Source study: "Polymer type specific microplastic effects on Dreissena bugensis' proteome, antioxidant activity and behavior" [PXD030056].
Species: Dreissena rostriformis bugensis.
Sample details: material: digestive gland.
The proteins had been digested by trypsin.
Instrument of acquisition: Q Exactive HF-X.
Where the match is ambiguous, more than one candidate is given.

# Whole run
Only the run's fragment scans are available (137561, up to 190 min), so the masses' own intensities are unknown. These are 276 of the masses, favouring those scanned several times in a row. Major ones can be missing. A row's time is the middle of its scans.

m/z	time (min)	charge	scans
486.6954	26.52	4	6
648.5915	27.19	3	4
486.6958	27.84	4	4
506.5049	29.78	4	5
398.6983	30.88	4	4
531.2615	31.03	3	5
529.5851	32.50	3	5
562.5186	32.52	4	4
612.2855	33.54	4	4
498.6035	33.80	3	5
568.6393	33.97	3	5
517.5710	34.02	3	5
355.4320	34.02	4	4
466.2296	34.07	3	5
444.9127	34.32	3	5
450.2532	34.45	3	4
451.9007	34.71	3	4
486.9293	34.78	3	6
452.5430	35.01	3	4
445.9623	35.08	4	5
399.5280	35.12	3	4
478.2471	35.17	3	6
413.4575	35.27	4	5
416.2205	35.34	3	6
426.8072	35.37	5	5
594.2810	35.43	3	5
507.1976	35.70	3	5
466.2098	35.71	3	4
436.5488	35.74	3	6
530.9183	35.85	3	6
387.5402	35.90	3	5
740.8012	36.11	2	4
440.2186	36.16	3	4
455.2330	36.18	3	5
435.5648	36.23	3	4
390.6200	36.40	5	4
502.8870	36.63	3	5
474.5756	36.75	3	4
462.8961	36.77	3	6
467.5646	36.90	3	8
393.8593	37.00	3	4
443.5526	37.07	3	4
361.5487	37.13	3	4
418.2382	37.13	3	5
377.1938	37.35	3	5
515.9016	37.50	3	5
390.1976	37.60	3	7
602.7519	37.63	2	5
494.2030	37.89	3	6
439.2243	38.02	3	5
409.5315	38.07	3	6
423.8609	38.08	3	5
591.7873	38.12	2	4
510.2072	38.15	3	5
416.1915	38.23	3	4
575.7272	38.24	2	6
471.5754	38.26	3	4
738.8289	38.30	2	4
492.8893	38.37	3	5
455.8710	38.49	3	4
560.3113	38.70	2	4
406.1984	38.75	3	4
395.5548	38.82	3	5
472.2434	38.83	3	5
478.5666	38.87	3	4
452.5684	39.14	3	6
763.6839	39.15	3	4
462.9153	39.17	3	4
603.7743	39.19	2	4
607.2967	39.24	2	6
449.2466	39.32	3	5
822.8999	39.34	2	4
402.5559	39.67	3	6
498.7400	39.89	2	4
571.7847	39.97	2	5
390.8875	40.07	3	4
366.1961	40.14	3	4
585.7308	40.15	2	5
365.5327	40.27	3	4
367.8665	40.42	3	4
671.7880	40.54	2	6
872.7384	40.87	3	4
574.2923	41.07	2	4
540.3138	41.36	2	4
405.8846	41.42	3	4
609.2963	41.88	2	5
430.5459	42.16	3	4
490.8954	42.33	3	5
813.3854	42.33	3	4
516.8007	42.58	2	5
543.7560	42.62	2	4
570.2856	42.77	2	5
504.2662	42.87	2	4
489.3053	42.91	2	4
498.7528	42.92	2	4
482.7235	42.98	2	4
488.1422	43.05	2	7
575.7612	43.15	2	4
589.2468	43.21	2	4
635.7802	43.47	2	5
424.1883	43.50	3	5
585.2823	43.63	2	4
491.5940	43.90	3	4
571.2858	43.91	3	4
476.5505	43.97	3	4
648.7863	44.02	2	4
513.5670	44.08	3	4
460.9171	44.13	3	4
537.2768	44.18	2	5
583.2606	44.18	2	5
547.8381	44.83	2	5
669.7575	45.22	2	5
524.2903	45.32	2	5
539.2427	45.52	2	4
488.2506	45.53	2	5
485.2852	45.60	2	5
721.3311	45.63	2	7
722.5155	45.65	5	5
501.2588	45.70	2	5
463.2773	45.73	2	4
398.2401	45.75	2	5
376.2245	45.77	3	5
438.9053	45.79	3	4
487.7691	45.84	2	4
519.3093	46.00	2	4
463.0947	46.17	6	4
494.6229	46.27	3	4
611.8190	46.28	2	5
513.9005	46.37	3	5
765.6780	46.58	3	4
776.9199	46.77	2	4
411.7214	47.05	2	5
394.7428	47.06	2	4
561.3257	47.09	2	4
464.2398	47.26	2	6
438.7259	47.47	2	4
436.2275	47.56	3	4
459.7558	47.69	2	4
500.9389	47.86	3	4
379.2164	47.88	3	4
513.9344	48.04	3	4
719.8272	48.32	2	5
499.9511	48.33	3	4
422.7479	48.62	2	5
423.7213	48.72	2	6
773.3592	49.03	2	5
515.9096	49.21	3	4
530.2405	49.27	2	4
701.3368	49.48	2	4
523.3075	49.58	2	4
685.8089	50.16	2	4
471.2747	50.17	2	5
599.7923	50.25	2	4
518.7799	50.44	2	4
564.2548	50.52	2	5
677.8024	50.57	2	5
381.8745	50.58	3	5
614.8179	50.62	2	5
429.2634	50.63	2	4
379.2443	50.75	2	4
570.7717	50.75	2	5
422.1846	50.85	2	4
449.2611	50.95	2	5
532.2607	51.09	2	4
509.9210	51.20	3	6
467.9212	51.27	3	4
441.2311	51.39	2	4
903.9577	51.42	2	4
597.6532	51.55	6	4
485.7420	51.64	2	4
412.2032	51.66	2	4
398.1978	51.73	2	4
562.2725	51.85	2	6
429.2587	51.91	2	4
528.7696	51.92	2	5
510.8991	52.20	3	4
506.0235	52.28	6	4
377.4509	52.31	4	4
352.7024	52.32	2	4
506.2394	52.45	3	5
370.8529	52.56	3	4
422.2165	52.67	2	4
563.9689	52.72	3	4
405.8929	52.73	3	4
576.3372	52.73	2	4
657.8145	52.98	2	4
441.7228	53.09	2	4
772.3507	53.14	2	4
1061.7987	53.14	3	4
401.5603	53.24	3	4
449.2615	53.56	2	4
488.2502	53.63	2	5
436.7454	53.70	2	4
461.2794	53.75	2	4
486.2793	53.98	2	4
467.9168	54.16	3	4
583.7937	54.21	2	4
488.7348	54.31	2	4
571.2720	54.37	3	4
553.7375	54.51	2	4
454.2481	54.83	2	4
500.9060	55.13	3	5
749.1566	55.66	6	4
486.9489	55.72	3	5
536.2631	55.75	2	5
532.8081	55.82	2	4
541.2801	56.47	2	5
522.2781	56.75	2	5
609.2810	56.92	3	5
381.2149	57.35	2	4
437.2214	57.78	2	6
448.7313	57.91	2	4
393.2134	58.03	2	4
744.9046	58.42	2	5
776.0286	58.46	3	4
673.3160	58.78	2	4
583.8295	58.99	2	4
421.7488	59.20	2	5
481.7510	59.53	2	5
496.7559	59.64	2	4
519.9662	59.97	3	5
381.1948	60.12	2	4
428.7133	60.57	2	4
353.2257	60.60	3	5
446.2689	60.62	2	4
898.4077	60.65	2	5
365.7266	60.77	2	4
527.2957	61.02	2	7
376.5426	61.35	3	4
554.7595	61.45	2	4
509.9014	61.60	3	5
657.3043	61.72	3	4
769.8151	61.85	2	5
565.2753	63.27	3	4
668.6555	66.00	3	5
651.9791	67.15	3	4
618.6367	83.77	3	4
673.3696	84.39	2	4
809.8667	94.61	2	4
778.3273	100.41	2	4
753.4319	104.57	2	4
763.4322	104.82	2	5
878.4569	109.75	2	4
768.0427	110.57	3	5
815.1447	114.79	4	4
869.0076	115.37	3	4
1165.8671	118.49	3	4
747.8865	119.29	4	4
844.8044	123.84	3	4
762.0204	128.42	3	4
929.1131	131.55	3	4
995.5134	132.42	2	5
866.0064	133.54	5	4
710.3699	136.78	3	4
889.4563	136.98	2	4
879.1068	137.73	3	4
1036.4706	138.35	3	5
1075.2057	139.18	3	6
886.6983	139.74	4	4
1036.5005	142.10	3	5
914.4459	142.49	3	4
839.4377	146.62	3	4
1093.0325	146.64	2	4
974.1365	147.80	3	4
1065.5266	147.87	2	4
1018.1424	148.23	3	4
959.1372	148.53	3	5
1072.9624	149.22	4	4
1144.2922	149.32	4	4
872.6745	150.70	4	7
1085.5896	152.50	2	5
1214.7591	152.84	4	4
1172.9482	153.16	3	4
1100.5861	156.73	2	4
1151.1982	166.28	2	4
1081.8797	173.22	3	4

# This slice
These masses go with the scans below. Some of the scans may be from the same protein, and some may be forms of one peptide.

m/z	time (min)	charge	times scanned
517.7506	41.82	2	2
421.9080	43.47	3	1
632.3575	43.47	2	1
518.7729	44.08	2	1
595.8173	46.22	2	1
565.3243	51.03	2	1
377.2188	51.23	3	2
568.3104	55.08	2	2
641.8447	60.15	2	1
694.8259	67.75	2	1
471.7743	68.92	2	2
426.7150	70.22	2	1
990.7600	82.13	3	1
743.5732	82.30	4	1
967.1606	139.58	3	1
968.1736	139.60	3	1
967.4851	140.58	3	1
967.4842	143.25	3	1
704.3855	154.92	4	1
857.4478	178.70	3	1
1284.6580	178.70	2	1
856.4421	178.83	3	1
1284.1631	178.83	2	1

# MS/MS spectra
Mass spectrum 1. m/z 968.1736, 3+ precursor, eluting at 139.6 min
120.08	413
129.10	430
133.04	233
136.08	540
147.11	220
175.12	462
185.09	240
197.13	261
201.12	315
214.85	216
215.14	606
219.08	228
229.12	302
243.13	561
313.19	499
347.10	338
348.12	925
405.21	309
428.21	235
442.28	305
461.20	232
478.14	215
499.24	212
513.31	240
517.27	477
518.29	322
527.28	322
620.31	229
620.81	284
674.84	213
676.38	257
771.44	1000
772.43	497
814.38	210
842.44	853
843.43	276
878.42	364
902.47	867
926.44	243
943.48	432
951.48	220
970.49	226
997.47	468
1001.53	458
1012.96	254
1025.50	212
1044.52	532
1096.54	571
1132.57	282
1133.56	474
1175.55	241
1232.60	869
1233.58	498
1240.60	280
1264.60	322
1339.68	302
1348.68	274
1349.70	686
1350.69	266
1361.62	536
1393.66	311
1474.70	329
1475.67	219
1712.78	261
Peak assignments:
147.11 y1 +K
405.21 y4 +NGS
518.29 y5 +L
771.44 y8 +GPV
902.47 y9 +M
1001.53 y10 +V
1348.68 y13 +PSY
674.84 y13(2+)
243.13 b2 +EL
926.44 b8
620.31 b11(2+) +ELA
129.10 y1-18
1133.56 b21-17(2+)
215.14 a2
313.19 internal VVN
136.08 Imm-Y
620.81 b11(2+) M+1
Candidate: ELPDEDKVELAVVNPSYVMGPVLNGSK at M+3 (fairly confident, 85%); alternatively ELPDEDKVELAVVN(deam)PSYVMGPVLNGSK at M+2 (doubtful, 5%)
Deamidation and a 13C precursor both add about 1 Da.

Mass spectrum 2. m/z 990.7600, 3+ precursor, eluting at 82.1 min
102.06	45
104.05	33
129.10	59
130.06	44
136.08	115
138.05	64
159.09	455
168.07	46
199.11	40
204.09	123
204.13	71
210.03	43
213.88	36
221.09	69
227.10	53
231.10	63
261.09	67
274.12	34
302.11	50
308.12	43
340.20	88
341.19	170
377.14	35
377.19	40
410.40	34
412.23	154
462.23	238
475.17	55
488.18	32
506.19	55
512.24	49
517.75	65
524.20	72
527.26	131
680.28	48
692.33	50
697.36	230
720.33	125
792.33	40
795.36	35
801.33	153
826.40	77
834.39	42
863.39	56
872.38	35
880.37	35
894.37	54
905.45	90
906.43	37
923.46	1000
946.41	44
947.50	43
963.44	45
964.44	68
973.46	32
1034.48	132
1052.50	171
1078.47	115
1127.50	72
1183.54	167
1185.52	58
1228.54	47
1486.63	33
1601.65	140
Peak assignments:
204.13 y2 +GK
341.19 y3 +H
412.23 y4 +A
527.26 y5 +D
697.36 y7 +GL
826.40 y8 +E
923.46 y9 +P
462.23 y9(2+)
1052.50 y10 +E
1183.54 y11 +M
221.09 b2 +YG
308.12 b3 +S
524.20 b5 +SE
863.39 b8 +PNK
964.44 b9 +T
1127.50 b10 +Y
1228.54 b11 +T
1486.63 b13 +EE
1601.65 b14 +D
801.33 b14(2+)
894.37 b15(2+) +W
129.10 y1-18
905.45 y9-18
906.43 y9-17
1034.48 y10-18
517.75 y10-18(2+)
377.14 b4-18
506.19 b5-18
792.33 b14-18(2+)
199.11 internal EP-28
227.10 internal EP
231.10 internal TE
261.09 internal ME
274.12 internal DW-28
302.11 internal DW
340.20 internal PNK
475.17 internal TEED
512.24 internal PEGLD
102.06 Imm-E
104.05 Imm-M
136.08 Imm-Y
159.09 Imm-W
Candidate: YGSSEPNKTYTEEDWMEPEGLDAHGK (confident, 99%)

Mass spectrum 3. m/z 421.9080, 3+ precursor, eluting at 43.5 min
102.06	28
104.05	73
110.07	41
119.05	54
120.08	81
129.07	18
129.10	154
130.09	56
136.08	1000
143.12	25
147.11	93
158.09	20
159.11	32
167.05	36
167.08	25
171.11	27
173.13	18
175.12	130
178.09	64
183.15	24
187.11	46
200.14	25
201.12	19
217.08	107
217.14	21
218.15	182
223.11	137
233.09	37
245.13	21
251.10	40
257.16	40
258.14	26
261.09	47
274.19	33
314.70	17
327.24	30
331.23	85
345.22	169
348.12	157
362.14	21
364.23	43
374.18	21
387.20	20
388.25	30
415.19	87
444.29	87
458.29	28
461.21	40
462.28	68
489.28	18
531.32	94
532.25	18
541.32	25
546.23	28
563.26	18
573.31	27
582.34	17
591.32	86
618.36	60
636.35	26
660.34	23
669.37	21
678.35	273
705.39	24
Peak assignments:
175.12 y1 +R
274.19 y2 +V
345.22 y3 +A
444.29 y4 +V
531.32 y5 +S
618.36 y6 +S
705.39 y7 +S
327.24 b3 +KVV
158.09 y1-17
257.16 y2-17
541.32 b5-18
104.05 Imm-M
Candidate: KVVMTSSSVAVR (confident, 99%)
Further peaks fit a co-eluting peptide: YSEMIAK, charge 2, m/z 421.21; its peaks: y1 147.11, y2 218.15, b2 251.10, y3 331.23, y4 462.28, y5 591.32, y6 678.35

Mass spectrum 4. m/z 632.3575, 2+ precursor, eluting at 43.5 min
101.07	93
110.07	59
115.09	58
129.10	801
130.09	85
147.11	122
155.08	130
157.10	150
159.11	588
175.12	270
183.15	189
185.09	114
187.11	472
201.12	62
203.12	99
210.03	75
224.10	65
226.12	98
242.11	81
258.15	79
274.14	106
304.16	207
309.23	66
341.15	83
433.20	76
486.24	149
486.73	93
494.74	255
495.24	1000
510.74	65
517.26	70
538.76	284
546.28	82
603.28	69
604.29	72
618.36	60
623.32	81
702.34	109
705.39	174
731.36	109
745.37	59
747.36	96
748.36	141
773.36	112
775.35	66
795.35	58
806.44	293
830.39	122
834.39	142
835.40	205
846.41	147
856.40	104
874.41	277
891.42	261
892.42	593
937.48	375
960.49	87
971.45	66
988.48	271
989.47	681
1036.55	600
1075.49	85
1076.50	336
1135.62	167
The same neutral mass as scan 3, in a different charge state and at about the same time. Shared peaks include that scan's y1, y6 and y7.
Peak assignments:
175.12 y1 +R
618.36 y6
705.39 y7 +S
806.44 y8 +T
937.48 y9 +M
1036.55 y10 +V
1135.62 y11 +V
309.23 b3-18
Candidate: KVVMTSSSVAVR (confident, 99%)
Further peaks fit a co-eluting peptide: SVSPGSNSLEER, charge 2, m/z 631.30; its peaks: b2 187.11, b3 274.14, y2 304.16, y3 433.20, y6 747.36, y8 891.42, y9 988.48

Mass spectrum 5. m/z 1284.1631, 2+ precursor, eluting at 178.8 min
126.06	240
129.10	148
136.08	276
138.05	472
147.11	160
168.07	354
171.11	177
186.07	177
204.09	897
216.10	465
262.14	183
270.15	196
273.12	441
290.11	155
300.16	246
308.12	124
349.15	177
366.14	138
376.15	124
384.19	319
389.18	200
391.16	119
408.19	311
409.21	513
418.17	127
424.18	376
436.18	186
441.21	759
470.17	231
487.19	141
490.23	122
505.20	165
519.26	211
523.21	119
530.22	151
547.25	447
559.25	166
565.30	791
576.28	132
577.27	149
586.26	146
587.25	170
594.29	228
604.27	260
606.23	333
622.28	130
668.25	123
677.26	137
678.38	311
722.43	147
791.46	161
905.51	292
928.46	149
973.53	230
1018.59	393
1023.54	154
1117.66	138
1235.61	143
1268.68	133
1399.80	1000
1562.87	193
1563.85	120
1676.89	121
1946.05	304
Peak assignments:
147.11 y1 +K
262.14 y2 +D
409.21 y3 +F
565.30 y5 +GV
678.38 y6 +I
791.46 y7 +L
905.51 y8 +N
1018.59 y9 +L
1117.66 y10 +V
1399.80 y13 +PNA
1562.87 y14 +Y
1676.89 y15 +N
1946.05 y18 +PTA
973.53 y18(2+)
216.10 b2 +SQ
273.12 b3 +G
436.18 b4 +Y
523.21 b5 +S
622.28 b6 +V
129.10 y1-18
418.17 b4-18
505.20 b5-18
604.27 b6-18
408.19 a4
594.29 a6
171.11 internal AV
270.15 internal PTA
290.11 internal GYS-18
308.12 internal GYS
349.15 internal QGY
384.19 internal PTAN
547.25 internal PTANY
136.08 Imm-Y
Candidate: SQGYSVPTANYPNAVLNLIGVFDK (confident, 99%)

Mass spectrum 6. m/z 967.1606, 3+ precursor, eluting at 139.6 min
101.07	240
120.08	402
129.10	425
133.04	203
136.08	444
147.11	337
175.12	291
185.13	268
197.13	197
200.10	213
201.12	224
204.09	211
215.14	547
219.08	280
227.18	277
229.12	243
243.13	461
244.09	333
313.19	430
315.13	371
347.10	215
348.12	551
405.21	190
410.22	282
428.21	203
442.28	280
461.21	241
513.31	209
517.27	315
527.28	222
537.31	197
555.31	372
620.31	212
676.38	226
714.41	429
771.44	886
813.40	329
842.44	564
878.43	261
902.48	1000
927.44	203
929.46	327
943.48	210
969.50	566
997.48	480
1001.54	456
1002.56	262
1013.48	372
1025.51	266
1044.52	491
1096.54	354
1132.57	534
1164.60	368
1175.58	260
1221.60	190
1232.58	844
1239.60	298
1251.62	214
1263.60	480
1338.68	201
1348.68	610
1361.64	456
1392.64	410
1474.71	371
Peak assignments:
147.11 y1 +K
405.21 y4 +NGS
714.41 y7 +PVL
771.44 y8 +G
902.48 y9 +M
1001.54 y10 +V
1164.60 y11 +Y
1251.62 y12 +S
1348.68 y13 +P
243.13 b2 +EL
1239.60 b11
620.31 b11(2+)
1338.68 b12 +V
129.10 y1-18
1221.60 b11-18
215.14 a2
313.19 internal VVN
136.08 Imm-Y
Candidate: ELPDEDKVELAVVNPSYVMGPVLNGSK (fairly confident, 90%)

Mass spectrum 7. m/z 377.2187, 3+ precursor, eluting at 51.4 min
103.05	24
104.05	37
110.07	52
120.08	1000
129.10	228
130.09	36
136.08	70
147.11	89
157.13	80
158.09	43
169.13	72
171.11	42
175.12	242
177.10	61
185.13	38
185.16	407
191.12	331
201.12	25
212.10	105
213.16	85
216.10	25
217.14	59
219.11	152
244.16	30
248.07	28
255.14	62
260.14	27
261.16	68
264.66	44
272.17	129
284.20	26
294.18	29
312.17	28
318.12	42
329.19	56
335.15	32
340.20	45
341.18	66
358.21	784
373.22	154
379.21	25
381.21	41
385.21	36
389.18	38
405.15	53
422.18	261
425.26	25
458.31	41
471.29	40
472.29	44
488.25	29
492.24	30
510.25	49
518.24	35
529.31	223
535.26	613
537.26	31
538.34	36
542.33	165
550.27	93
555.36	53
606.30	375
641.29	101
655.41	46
Peak assignments:
175.12 y1 +R
272.17 y2 +P
373.22 y3 +T
472.29 y4 +V
529.31 y5 +G
260.14 b2 +MK
389.18 b3 +E
488.25 b4 +V
158.09 y1-17
255.14 y2-17
104.05 Imm-M
Candidate: MKEVLGVTPR (fairly confident, 90%)

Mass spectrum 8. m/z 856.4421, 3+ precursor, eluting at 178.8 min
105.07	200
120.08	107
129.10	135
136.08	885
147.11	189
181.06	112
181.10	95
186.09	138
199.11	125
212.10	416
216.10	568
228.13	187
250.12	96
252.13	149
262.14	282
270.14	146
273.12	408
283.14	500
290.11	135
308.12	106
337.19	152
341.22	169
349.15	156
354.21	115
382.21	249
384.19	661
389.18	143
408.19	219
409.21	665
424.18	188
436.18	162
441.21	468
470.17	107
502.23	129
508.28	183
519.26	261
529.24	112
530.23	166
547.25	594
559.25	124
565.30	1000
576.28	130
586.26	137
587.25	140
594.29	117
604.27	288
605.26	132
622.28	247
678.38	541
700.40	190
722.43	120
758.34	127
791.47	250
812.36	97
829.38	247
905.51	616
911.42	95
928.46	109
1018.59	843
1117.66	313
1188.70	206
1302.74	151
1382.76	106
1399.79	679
Same neutral mass as scan 5, in a different charge state and at about the same time. The peaks in common include scan 5's y3, y5, y6, y7, y8, y9, y10 and y13.
Peak assignments:
147.11 y1 +K
262.14 y2 +D
409.21 y3 +F
508.28 y4 +V
565.30 y5 +G
678.38 y6 +I
791.47 y7 +L
905.51 y8 +N
1018.59 y9 +L
1117.66 y10 +V
1188.70 y11 +A
1302.74 y12 +N
1399.79 y13 +P
700.40 y13(2+)
216.10 b2 +SQ
273.12 b3 +G
436.18 b4 +Y
622.28 b6 +SV
129.10 y1-18
1382.76 y13-17
604.27 b6-18
605.26 b6-17
408.19 a4
594.29 a6
181.10 internal PT-18
186.09 internal QG
199.11 internal PT
212.10 internal PN
228.13 internal LN
252.13 internal PTA-18
270.14 internal PTA
283.14 internal PNA
290.11 internal GYS-18
308.12 internal GYS
341.22 internal LNL
349.15 internal QGY
382.21 internal PNAV
384.19 internal PTAN
547.25 internal PTANY
120.08 Imm-F
136.08 Imm-Y
Candidate: SQGYSVPTANYPNAVLNLIGVFDK (confident, 99%)

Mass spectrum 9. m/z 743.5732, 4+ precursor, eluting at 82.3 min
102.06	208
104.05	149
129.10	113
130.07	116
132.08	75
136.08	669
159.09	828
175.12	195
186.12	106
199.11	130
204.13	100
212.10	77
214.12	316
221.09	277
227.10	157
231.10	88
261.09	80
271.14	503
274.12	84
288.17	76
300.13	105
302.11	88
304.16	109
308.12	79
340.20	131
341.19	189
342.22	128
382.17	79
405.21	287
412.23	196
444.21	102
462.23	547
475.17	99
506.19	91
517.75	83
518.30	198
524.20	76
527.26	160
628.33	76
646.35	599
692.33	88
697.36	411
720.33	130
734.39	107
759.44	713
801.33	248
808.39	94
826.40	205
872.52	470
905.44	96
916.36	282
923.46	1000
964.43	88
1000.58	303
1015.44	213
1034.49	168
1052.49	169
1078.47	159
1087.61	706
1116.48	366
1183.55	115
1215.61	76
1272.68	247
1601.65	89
Peak assignments:
204.13 y2 +GK
341.19 y3 +H
412.23 y4 +A
527.26 y5 +D
214.12 y6(3+) +L
697.36 y7 +G
826.40 y8 +E
923.46 y9 +P
462.23 y9(2+)
1052.49 y10 +E
1183.55 y11 +M
221.09 b2 +YG
308.12 b3 +S
524.20 b5 +SE
964.43 b9
1601.65 b14
801.33 b14(2+)
129.10 y1-18
186.12 y2-18
808.39 y8-18
905.44 y9-18
1034.49 y10-18
517.75 y10-18(2+)
506.19 b5-18
199.11 internal EP-28
212.10 internal PN
227.10 internal EP
231.10 internal TE
261.09 internal ME
274.12 internal DW-28
302.11 internal DW
340.20 internal PNK
475.17 internal TEED
102.06 Imm-E
104.05 Imm-M
136.08 Imm-Y
159.09 Imm-W
Candidate: YGSSEPNKTYTEEDWMEPEGLDAHGK at M+1 (confident, 99%)

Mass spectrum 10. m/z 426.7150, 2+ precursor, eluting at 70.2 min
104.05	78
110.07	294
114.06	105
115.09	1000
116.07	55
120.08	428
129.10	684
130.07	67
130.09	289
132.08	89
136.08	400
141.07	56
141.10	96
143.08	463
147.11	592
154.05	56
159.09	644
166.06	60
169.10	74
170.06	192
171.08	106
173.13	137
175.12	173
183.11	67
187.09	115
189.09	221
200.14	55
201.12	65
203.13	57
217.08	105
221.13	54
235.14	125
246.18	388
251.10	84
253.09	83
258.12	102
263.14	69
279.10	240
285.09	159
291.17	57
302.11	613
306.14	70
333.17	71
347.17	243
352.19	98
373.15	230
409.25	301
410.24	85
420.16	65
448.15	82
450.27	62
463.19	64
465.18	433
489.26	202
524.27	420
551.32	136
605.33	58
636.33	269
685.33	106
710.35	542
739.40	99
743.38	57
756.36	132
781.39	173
Peak assignments:
147.11 y1 +K
246.18 y2 +V
409.25 y3 +Y
524.27 y4 +D
710.35 y5 +W
781.39 y6 +A
143.08 b2 +AA
129.10 y1-18
130.09 y1-17
347.17 y5-17(2+)
115.09 a2
235.14 internal YV-28
251.10 internal DY-28
258.12 internal AW
263.14 internal YV
279.10 internal DY
302.11 internal WD
373.15 internal AWD
465.18 internal WDY
136.08 Imm-Y
159.09 Imm-W
Candidate: AAWDYVK (confident, 99%)

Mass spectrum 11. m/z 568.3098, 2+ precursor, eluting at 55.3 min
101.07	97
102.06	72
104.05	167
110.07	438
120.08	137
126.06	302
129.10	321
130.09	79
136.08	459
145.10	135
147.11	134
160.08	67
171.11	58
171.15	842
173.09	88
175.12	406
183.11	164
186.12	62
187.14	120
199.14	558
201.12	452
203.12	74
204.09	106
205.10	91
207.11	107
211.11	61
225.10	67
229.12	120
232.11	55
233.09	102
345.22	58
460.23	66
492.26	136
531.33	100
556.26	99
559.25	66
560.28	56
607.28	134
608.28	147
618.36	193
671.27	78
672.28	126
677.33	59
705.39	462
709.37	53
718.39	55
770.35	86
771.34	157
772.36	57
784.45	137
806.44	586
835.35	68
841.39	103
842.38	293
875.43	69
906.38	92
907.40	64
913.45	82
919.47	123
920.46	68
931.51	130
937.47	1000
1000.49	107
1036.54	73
Relative to scan 4, the neutral mass is about 128.10 Da lighter. The peaks in common include scan 4's y1, y6, y7, y8, y9 and y10.
Peak assignments:
175.12 y1 +R
345.22 y3 +AV
531.33 y5 +SV
618.36 y6 +S
705.39 y7 +S
806.44 y8 +T
937.47 y9 +M
1036.54 y10 +V
199.14 b2 +VV
919.47 y9-18
920.46 y9-17
460.23 y9-18(2+)
171.15 a2
171.11 internal VA
205.10 internal MT-28
233.09 internal MT
104.05 Imm-M
Candidate: VVMTSSSVAVR (confident, 99%)

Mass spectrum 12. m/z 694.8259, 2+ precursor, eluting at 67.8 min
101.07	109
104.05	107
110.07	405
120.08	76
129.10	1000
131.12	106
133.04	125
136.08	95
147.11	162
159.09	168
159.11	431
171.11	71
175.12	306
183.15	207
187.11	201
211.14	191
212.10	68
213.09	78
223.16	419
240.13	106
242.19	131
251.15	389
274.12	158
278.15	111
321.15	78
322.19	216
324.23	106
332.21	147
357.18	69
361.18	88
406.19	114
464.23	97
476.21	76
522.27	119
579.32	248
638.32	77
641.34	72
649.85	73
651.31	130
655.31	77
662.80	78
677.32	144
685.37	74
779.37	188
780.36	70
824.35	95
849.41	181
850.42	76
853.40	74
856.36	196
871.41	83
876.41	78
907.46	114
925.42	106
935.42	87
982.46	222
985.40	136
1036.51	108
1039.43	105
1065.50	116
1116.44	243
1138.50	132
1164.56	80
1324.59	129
Peak assignments:
147.11 y1 +K
278.15 y2 +M
464.23 y3 +W
824.35 y6 +DNM
1039.43 y8 +TN
1138.50 y9 +V
251.15 b2 +HL
925.42 b8
129.10 y1-18
332.21 b3-18
223.16 a2
104.05 Imm-M
110.07 Imm-H
159.09 Imm-W
Candidate: HLVTNDNMWMK (confident, 99%)

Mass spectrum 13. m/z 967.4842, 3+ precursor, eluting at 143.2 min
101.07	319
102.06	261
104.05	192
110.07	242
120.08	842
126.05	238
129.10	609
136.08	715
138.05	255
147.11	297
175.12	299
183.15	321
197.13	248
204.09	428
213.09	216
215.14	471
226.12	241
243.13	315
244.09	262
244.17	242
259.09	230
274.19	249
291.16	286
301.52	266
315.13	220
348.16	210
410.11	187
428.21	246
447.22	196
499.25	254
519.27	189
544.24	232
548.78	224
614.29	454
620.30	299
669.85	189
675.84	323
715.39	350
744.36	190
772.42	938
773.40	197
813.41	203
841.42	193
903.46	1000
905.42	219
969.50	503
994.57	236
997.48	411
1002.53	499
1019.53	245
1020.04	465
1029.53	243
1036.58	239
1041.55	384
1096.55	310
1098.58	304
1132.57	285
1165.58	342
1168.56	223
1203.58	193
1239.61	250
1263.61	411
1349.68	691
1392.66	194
Compared with scan 6, this peptide measures about 0.97 Da heavier. Shared peaks include scan 6's b2, b11, b11(2+) and y1. Shifted by that mass: that scan's y7 to 715.39, y8 to 772.42, y9 to 903.46, y10 to 1002.53, y11 to 1165.58.
Peak assignments:
147.11 y1 +K
291.16 y3 +GS
519.27 y5 +LN(deam)
715.39 y7 +PV
772.42 y8 +G
903.46 y9 +M
1002.53 y10 +V
1165.58 y11 +Y
1349.68 y13 +PS
243.13 b2 +EL
1168.56 b10
1239.61 b11 +A
620.30 b11(2+)
669.85 b12(2+) +V
129.10 y1-18
102.06 a1
215.14 a2
447.22 internal PSYV
104.05 Imm-M
136.08 Imm-Y
Candidate: ELPDEDKVELAVVNPSYVMGPVLN(deam)GSK (fairly confident, 85%)

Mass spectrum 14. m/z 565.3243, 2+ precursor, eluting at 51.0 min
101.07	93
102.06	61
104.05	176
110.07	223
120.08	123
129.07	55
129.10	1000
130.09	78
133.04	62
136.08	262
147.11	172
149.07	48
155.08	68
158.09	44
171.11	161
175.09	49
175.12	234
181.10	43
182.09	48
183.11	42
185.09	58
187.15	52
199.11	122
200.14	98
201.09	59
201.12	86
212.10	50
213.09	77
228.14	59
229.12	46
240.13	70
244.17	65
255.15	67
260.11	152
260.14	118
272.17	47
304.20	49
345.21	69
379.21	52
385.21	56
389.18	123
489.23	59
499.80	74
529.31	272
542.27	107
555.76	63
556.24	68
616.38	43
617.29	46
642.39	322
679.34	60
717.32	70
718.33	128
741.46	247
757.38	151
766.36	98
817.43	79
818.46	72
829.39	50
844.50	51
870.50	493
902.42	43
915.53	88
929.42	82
Same neutral mass as scan 7, in a different charge state and at about the same time. The peaks in common include that scan's b2, b3, y1, y2 and y5.
Peak assignments:
175.12 y1 +R
272.17 y2 +P
529.31 y5 +GVT
642.39 y6 +L
741.46 y7 +V
870.50 y8 +E
499.80 y9(2+) +K
260.14 b2 +MK
389.18 b3 +E
158.09 y1-17
255.15 y2-17
102.06 Imm-E
104.05 Imm-M
Candidate: MKEVLGVTPR (confident, 99%)

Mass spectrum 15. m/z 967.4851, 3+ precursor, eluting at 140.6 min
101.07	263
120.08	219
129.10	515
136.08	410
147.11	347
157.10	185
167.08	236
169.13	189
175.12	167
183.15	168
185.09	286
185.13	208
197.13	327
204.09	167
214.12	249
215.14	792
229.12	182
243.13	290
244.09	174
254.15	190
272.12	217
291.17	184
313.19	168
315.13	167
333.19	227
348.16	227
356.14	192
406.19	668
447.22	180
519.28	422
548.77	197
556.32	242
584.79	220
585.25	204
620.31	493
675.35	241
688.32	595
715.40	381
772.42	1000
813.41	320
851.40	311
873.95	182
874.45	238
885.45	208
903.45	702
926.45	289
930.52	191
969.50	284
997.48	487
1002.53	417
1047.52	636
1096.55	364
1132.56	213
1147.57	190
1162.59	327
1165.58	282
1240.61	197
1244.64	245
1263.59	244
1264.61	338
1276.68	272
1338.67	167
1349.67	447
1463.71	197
Same precursor as scan 13, but 3 min earlier. Shared peaks include that scan's y3, y5, y7, y8, y9, y10, y11 and y13.
Peak assignments:
147.11 y1 +K
291.17 y3 +GS
406.19 y4 +N(deam)
519.28 y5 +L
715.40 y7 +PV
772.42 y8 +G
903.45 y9 +M
1002.53 y10 +V
1165.58 y11 +Y
1349.67 y13 +PS
675.35 y13(2+)
1463.71 y14 +N
243.13 b2 +EL
926.45 b8
584.79 b10(2+) +EL
620.31 b11(2+) +A
1338.67 b12 +V
129.10 y1-18
885.45 y9-18
1147.57 y11-18
215.14 a2
157.10 internal PS-28
167.08 internal PS-18
169.13 internal PV-28
185.09 internal PS
185.13 internal LA
197.13 internal PV
214.12 internal VN
229.12 internal VE
254.15 internal GPV
313.19 internal VVN
348.16 internal PSY
447.22 internal PSYV
585.25 internal PDEDK
136.08 Imm-Y
Candidate: ELPDEDKVELAVVNPSYVMGPVLN(deam)GSK (confident, 98%)

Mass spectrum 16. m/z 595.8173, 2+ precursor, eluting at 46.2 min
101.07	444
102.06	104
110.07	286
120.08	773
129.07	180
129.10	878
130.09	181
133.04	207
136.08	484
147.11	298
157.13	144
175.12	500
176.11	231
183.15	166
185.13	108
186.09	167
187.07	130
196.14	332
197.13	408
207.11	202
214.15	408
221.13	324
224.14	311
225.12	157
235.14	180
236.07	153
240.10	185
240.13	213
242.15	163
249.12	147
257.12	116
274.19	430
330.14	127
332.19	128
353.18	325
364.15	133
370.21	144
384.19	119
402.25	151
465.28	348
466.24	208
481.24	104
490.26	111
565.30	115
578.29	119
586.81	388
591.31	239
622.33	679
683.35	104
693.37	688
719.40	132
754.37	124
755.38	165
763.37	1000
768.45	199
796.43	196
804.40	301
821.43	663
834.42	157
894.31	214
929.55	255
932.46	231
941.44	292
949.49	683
Peak assignments:
175.12 y1 +R
274.19 y2 +V
565.30 y4 +YQ
622.33 y5 +G
693.37 y6 +A
821.43 y7 +Q
949.49 y8 +Q
242.15 b2 +QL
370.21 b3 +Q
804.40 y7-17
932.46 y8-17
224.14 b2-18
225.12 b2-17
353.18 b3-17
481.24 b4-17
101.07 a1
214.15 a2
586.81 precursor-18(2+)
129.07 internal AG
257.12 internal QQ
136.08 Imm-Y
Candidate: QLQQAGYQVR (confident, 99%)

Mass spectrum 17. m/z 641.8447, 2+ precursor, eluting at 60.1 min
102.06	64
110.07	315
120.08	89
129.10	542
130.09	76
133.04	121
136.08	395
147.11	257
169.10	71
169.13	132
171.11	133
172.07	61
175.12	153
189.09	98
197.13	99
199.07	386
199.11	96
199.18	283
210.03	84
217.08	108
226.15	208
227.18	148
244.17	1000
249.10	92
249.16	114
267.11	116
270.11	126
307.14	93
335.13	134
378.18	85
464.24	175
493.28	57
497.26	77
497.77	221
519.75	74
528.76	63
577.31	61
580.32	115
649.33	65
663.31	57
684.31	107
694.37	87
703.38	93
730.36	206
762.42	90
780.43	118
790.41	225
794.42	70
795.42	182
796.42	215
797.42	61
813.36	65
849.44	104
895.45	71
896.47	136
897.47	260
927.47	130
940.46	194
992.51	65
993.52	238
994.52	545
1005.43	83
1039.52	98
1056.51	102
Peak assignments:
147.11 y1 +K
244.17 y2 +P
703.38 y6
790.41 y7 +S
927.47 y8 +H
464.24 y8(2+)
1056.51 y9 +E
528.76 y9(2+)
227.18 b2 +LL
493.28 b4 +EH
780.43 b7 +SSL
940.46 b8 +C(cam)
1039.52 b9 +V
129.10 y1-18
130.09 y1-17
226.15 y2-18
519.75 y9-18(2+)
649.33 b6-18
762.42 b7-18
199.18 a2
102.06 Imm-E
110.07 Imm-H
133.04 Imm-C(cam)
Candidate: LLEHSSLC(cam)VPK (confident, 99%)

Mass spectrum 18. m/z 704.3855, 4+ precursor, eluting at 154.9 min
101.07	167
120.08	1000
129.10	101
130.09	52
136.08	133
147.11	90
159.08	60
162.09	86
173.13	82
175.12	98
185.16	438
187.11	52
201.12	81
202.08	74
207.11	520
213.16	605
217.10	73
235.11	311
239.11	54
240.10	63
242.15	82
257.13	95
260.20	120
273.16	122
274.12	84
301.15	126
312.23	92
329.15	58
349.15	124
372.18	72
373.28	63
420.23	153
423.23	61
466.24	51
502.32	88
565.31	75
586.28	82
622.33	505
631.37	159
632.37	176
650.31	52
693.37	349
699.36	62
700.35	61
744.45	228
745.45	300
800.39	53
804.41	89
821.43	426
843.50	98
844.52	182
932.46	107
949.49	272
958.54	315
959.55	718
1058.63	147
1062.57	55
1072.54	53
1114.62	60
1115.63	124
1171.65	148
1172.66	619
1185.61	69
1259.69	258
Compared with scan 16, the neutral mass is about 1623.89 Da heavier. Recurring here: that scan's y1, y4, y5, y6, y7 and y8.
Peak assignments:
175.12 y1 +R
565.31 y4 +YQV
622.33 y5 +G
693.37 y6 +A
821.43 y7 +Q
949.49 y8 +Q
1062.57 y9 +L
213.16 b2 +VL
312.23 b3 +V
804.41 y7-17
932.46 y8-17
185.16 a2
257.13 internal QAG
349.15 internal GYQ
423.23 internal IATH
101.07 Imm-Q
136.08 Imm-Y
Candidate: VLVTGASGYIATHIIQQLQQAGYQVR (fairly confident, 90%)

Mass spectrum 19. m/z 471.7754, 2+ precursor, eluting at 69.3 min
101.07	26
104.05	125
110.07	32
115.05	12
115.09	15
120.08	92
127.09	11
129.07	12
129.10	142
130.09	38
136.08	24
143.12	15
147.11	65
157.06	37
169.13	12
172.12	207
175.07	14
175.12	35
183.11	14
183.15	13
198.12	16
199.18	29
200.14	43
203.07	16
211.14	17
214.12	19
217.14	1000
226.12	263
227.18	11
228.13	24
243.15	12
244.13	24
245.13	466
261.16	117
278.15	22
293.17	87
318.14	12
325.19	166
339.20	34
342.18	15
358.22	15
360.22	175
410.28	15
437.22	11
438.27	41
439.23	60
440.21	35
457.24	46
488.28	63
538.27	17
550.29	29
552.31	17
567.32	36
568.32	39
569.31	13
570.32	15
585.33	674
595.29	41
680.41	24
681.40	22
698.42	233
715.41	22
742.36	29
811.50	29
Peak assignments:
147.11 y1 +K
261.16 y2 +N
360.22 y3 +V
488.28 y4 +Q
585.33 y5 +P
293.17 y5(2+)
698.42 y6 +I
811.50 y7 +I
245.13 b2 +MI
358.22 b3 +I
129.10 y1-18
130.09 y1-17
243.15 y2-18
244.13 y2-17
217.14 a2
183.15 internal IP-28
198.12 internal PQ-28
199.18 internal II-28
200.14 internal QV-28
211.14 internal IP
214.12 internal VN
226.12 internal PQ
227.18 internal II
228.13 internal QV
325.19 internal PQV
339.20 internal IPQ
342.18 internal QVN
438.27 internal IPQV
439.23 internal PQVN
101.07 Imm-Q
104.05 Imm-M
Candidate: MIIPQVNK (confident, 99%)

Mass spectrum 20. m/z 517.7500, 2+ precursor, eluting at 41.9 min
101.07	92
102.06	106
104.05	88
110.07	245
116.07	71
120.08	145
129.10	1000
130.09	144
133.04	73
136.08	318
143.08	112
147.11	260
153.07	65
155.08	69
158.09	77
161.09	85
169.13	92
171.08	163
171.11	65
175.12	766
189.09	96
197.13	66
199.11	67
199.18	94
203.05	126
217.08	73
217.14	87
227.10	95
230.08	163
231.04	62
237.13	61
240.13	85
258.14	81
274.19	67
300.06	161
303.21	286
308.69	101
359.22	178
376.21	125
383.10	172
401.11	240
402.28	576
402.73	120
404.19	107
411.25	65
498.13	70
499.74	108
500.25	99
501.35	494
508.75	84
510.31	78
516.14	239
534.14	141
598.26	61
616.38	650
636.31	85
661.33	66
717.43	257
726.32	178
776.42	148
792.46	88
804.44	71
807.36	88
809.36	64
Peak assignments:
175.12 y1 +R
303.21 y2 +K
402.28 y3 +V
501.35 y4 +V
616.38 y5 +D
308.69 y5(2+)
717.43 y6 +T
359.22 y6(2+)
402.73 y7(2+) +S
231.04 b2 +C(pyrocam)S
534.14 b5 +STD
158.09 y1-17
300.06 b3-18
401.11 b4-18
516.14 b5-18
203.05 a2
161.09 internal ST-28
171.08 internal ST-18
189.09 internal ST
217.08 internal TD
Candidate: C(pyrocam)SSTDVVKR (leaning, 75%)

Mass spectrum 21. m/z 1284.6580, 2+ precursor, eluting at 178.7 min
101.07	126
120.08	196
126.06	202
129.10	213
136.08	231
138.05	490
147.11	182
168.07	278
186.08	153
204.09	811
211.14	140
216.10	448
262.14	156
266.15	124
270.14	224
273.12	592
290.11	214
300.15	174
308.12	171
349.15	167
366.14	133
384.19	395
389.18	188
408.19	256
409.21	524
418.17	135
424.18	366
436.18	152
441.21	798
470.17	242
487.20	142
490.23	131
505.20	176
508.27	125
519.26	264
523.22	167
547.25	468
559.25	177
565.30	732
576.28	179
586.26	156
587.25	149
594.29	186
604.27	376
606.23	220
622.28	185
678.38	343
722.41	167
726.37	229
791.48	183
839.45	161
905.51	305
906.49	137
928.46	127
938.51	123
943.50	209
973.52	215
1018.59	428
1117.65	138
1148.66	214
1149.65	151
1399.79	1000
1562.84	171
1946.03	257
Peak assignments:
147.11 y1 +K
262.14 y2 +D
409.21 y3 +F
508.27 y4 +V
565.30 y5 +G
678.38 y6 +I
791.48 y7 +L
905.51 y8 +N
1018.59 y9 +L
1117.65 y10 +V
1399.79 y13 +PNA
1562.84 y14 +Y
1946.03 y18
973.52 y18(2+)
216.10 b2 +SQ
273.12 b3 +G
436.18 b4 +Y
523.22 b5 +S
622.28 b6 +V
129.10 y1-18
418.17 b4-18
505.20 b5-18
604.27 b6-18
408.19 a4
594.29 a6
270.14 internal PTA
290.11 internal GYS-18
308.12 internal GYS
349.15 internal QGY
384.19 internal PTAN
547.25 internal PTANY
101.07 Imm-Q
120.08 Imm-F
136.08 Imm-Y
Candidate: SQGYSVPTANYPNAVLNLIGVFDK at M+1 (confident, 99%)

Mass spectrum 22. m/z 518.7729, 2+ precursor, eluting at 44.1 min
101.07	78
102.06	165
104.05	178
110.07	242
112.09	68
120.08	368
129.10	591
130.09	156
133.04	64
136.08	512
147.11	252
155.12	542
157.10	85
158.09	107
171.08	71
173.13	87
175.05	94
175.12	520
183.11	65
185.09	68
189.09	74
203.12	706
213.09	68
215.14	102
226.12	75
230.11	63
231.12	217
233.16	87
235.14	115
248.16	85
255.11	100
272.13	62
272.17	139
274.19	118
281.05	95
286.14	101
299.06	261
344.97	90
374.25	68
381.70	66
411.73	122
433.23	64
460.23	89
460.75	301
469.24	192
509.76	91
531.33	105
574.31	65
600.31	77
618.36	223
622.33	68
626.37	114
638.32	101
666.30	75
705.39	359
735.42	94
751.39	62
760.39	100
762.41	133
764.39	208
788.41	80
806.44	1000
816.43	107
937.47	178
Against scan 11, this peptide measures about 99.07 Da lighter. Shared peaks include that scan's y1, y5, y6, y7, y8 and y9.
Peak assignments:
175.12 y1 +R
274.19 y2 +V
531.33 y5 +SVA
618.36 y6 +S
705.39 y7 +S
806.44 y8 +T
937.47 y9 +M
469.24 y9(2+)
231.12 b2 +VM
158.09 y1-17
460.23 y9-18(2+)
203.12 a2
104.05 Imm-M
112.09 Imm-R-17
Candidate: VMTSSSVAVR (confident, 99%)

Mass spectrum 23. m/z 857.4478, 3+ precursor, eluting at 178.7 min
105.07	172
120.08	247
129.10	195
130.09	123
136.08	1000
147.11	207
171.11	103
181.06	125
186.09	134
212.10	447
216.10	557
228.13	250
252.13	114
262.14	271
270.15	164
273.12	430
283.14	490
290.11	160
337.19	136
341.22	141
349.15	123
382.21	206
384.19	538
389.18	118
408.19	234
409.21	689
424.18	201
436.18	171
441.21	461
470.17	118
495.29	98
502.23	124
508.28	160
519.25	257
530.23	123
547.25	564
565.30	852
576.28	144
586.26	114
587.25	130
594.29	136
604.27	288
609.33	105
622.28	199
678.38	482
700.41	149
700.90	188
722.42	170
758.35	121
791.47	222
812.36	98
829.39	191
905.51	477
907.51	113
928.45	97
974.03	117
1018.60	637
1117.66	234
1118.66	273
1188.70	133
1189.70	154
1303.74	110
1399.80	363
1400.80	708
Peak assignments:
147.11 y1 +K
262.14 y2 +D
409.21 y3 +F
508.28 y4 +V
565.30 y5 +G
678.38 y6 +I
791.47 y7 +L
905.51 y8 +N
1018.60 y9 +L
1117.66 y10 +V
1188.70 y11 +A
1399.80 y13 +PN
216.10 b2 +SQ
273.12 b3 +G
436.18 b4 +Y
622.28 b6 +SV
129.10 y1-18
130.09 y1-17
604.27 b6-18
408.19 a4
594.29 a6
171.11 internal AV
186.09 internal QG
212.10 internal PN
228.13 internal LN
252.13 internal PTA-18
270.15 internal PTA
283.14 internal PNA
341.22 internal LNL
349.15 internal QGY
382.21 internal PNAV
384.19 internal PTAN
495.29 internal PNAVL
547.25 internal PTANY
609.33 internal PNAVLN
120.08 Imm-F
136.08 Imm-Y
1118.66 y10 M+1
1189.70 y11 M+1
1400.80 y13 M+1
Candidate: SQGYSVPTANYPNAVLNLIGVFDK at M+3 (fairly confident, 95%)

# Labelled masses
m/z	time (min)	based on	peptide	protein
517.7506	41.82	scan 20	C(pyrocam)SSTDVVKR (uncertain)	NAD-dependent epimerase/dehydratase domain-containing protein (A0A9D4MJU6), if the peptide is right
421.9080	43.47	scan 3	KVVMTSSSVAVR	NAD-dependent epimerase/dehydratase domain-containing protein (A0A9D4MJU6)
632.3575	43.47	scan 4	KVVMTSSSVAVR	NAD-dependent epimerase/dehydratase domain-containing protein (A0A9D4MJU6)
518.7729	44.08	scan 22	VMTSSSVAVR	NAD-dependent epimerase/dehydratase domain-containing protein (A0A9D4MJU6)
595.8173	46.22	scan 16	QLQQAGYQVR	NAD-dependent epimerase/dehydratase domain-containing protein (A0A9D4MJU6)
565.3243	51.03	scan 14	MKEVLGVTPR	NAD-dependent epimerase/dehydratase domain-containing protein (A0A9D4MJU6)
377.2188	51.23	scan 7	MKEVLGVTPR	NAD-dependent epimerase/dehydratase domain-containing protein (A0A9D4MJU6)
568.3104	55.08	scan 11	VVMTSSSVAVR	NAD-dependent epimerase/dehydratase domain-containing protein (A0A9D4MJU6)
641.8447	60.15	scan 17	LLEHSSLC(cam)VPK	NAD-dependent epimerase/dehydratase domain-containing protein (A0A9D4MJU6)
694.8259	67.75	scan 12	HLVTNDNMWMK	NAD-dependent epimerase/dehydratase domain-containing protein (A0A9D4MJU6)
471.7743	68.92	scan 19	MIIPQVNK	NAD-dependent epimerase/dehydratase domain-containing protein (A0A9D4MJU6)
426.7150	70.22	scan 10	AAWDYVK	NAD-dependent epimerase/dehydratase domain-containing protein (A0A9D4MJU6)
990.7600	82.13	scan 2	YGSSEPNKTYTEEDWMEPEGLDAHGK	NAD-dependent epimerase/dehydratase domain-containing protein (A0A9D4MJU6)
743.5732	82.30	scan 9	YGSSEPNKTYTEEDWMEPEGLDAHGK at M+1	NAD-dependent epimerase/dehydratase domain-containing protein (A0A9D4MJU6)
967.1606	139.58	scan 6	ELPDEDKVELAVVNPSYVMGPVLNGSK	NAD-dependent epimerase/dehydratase domain-containing protein (A0A9D4MJU6)
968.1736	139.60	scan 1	ELPDEDKVELAVVNPSYVMGPVLNGSK at M+3	NAD-dependent epimerase/dehydratase domain-containing protein (A0A9D4MJU6)
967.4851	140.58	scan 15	ELPDEDKVELAVVNPSYVMGPVLN(deam)GSK	NAD-dependent epimerase/dehydratase domain-containing protein (A0A9D4MJU6)
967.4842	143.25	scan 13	ELPDEDKVELAVVNPSYVMGPVLN(deam)GSK	NAD-dependent epimerase/dehydratase domain-containing protein (A0A9D4MJU6)
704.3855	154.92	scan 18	VLVTGASGYIATHIIQQLQQAGYQVR	NAD-dependent epimerase/dehydratase domain-containing protein (A0A9D4MJU6)
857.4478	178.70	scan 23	SQGYSVPTANYPNAVLNLIGVFDK at M+3	NAD-dependent epimerase/dehydratase domain-containing protein (A0A9D4MJU6)
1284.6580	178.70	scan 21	SQGYSVPTANYPNAVLNLIGVFDK at M+1	NAD-dependent epimerase/dehydratase domain-containing protein (A0A9D4MJU6)
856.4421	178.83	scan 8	SQGYSVPTANYPNAVLNLIGVFDK	NAD-dependent epimerase/dehydratase domain-containing protein (A0A9D4MJU6)
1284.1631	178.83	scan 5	SQGYSVPTANYPNAVLNLIGVFDK	NAD-dependent epimerase/dehydratase domain-containing protein (A0A9D4MJU6)

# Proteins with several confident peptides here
- Scans 1, 2, 3, 4, 5, 6, 7, 8, 9, 10, 11, 12, 13, 14, 15, 16, 17, 18, 19, 21, 22 and 23: 13 peptides of NAD-dependent epimerase/dehydratase domain-containing protein (DPMN_002279, A0A9D4MJU6, Dreissena polymorpha). These scans cover residues 10-35, 125-162, 170-203, 213-223, 252-262, 274-297, 301-308 and 317-326 of its 450 residues. Scan 20 may belong here too.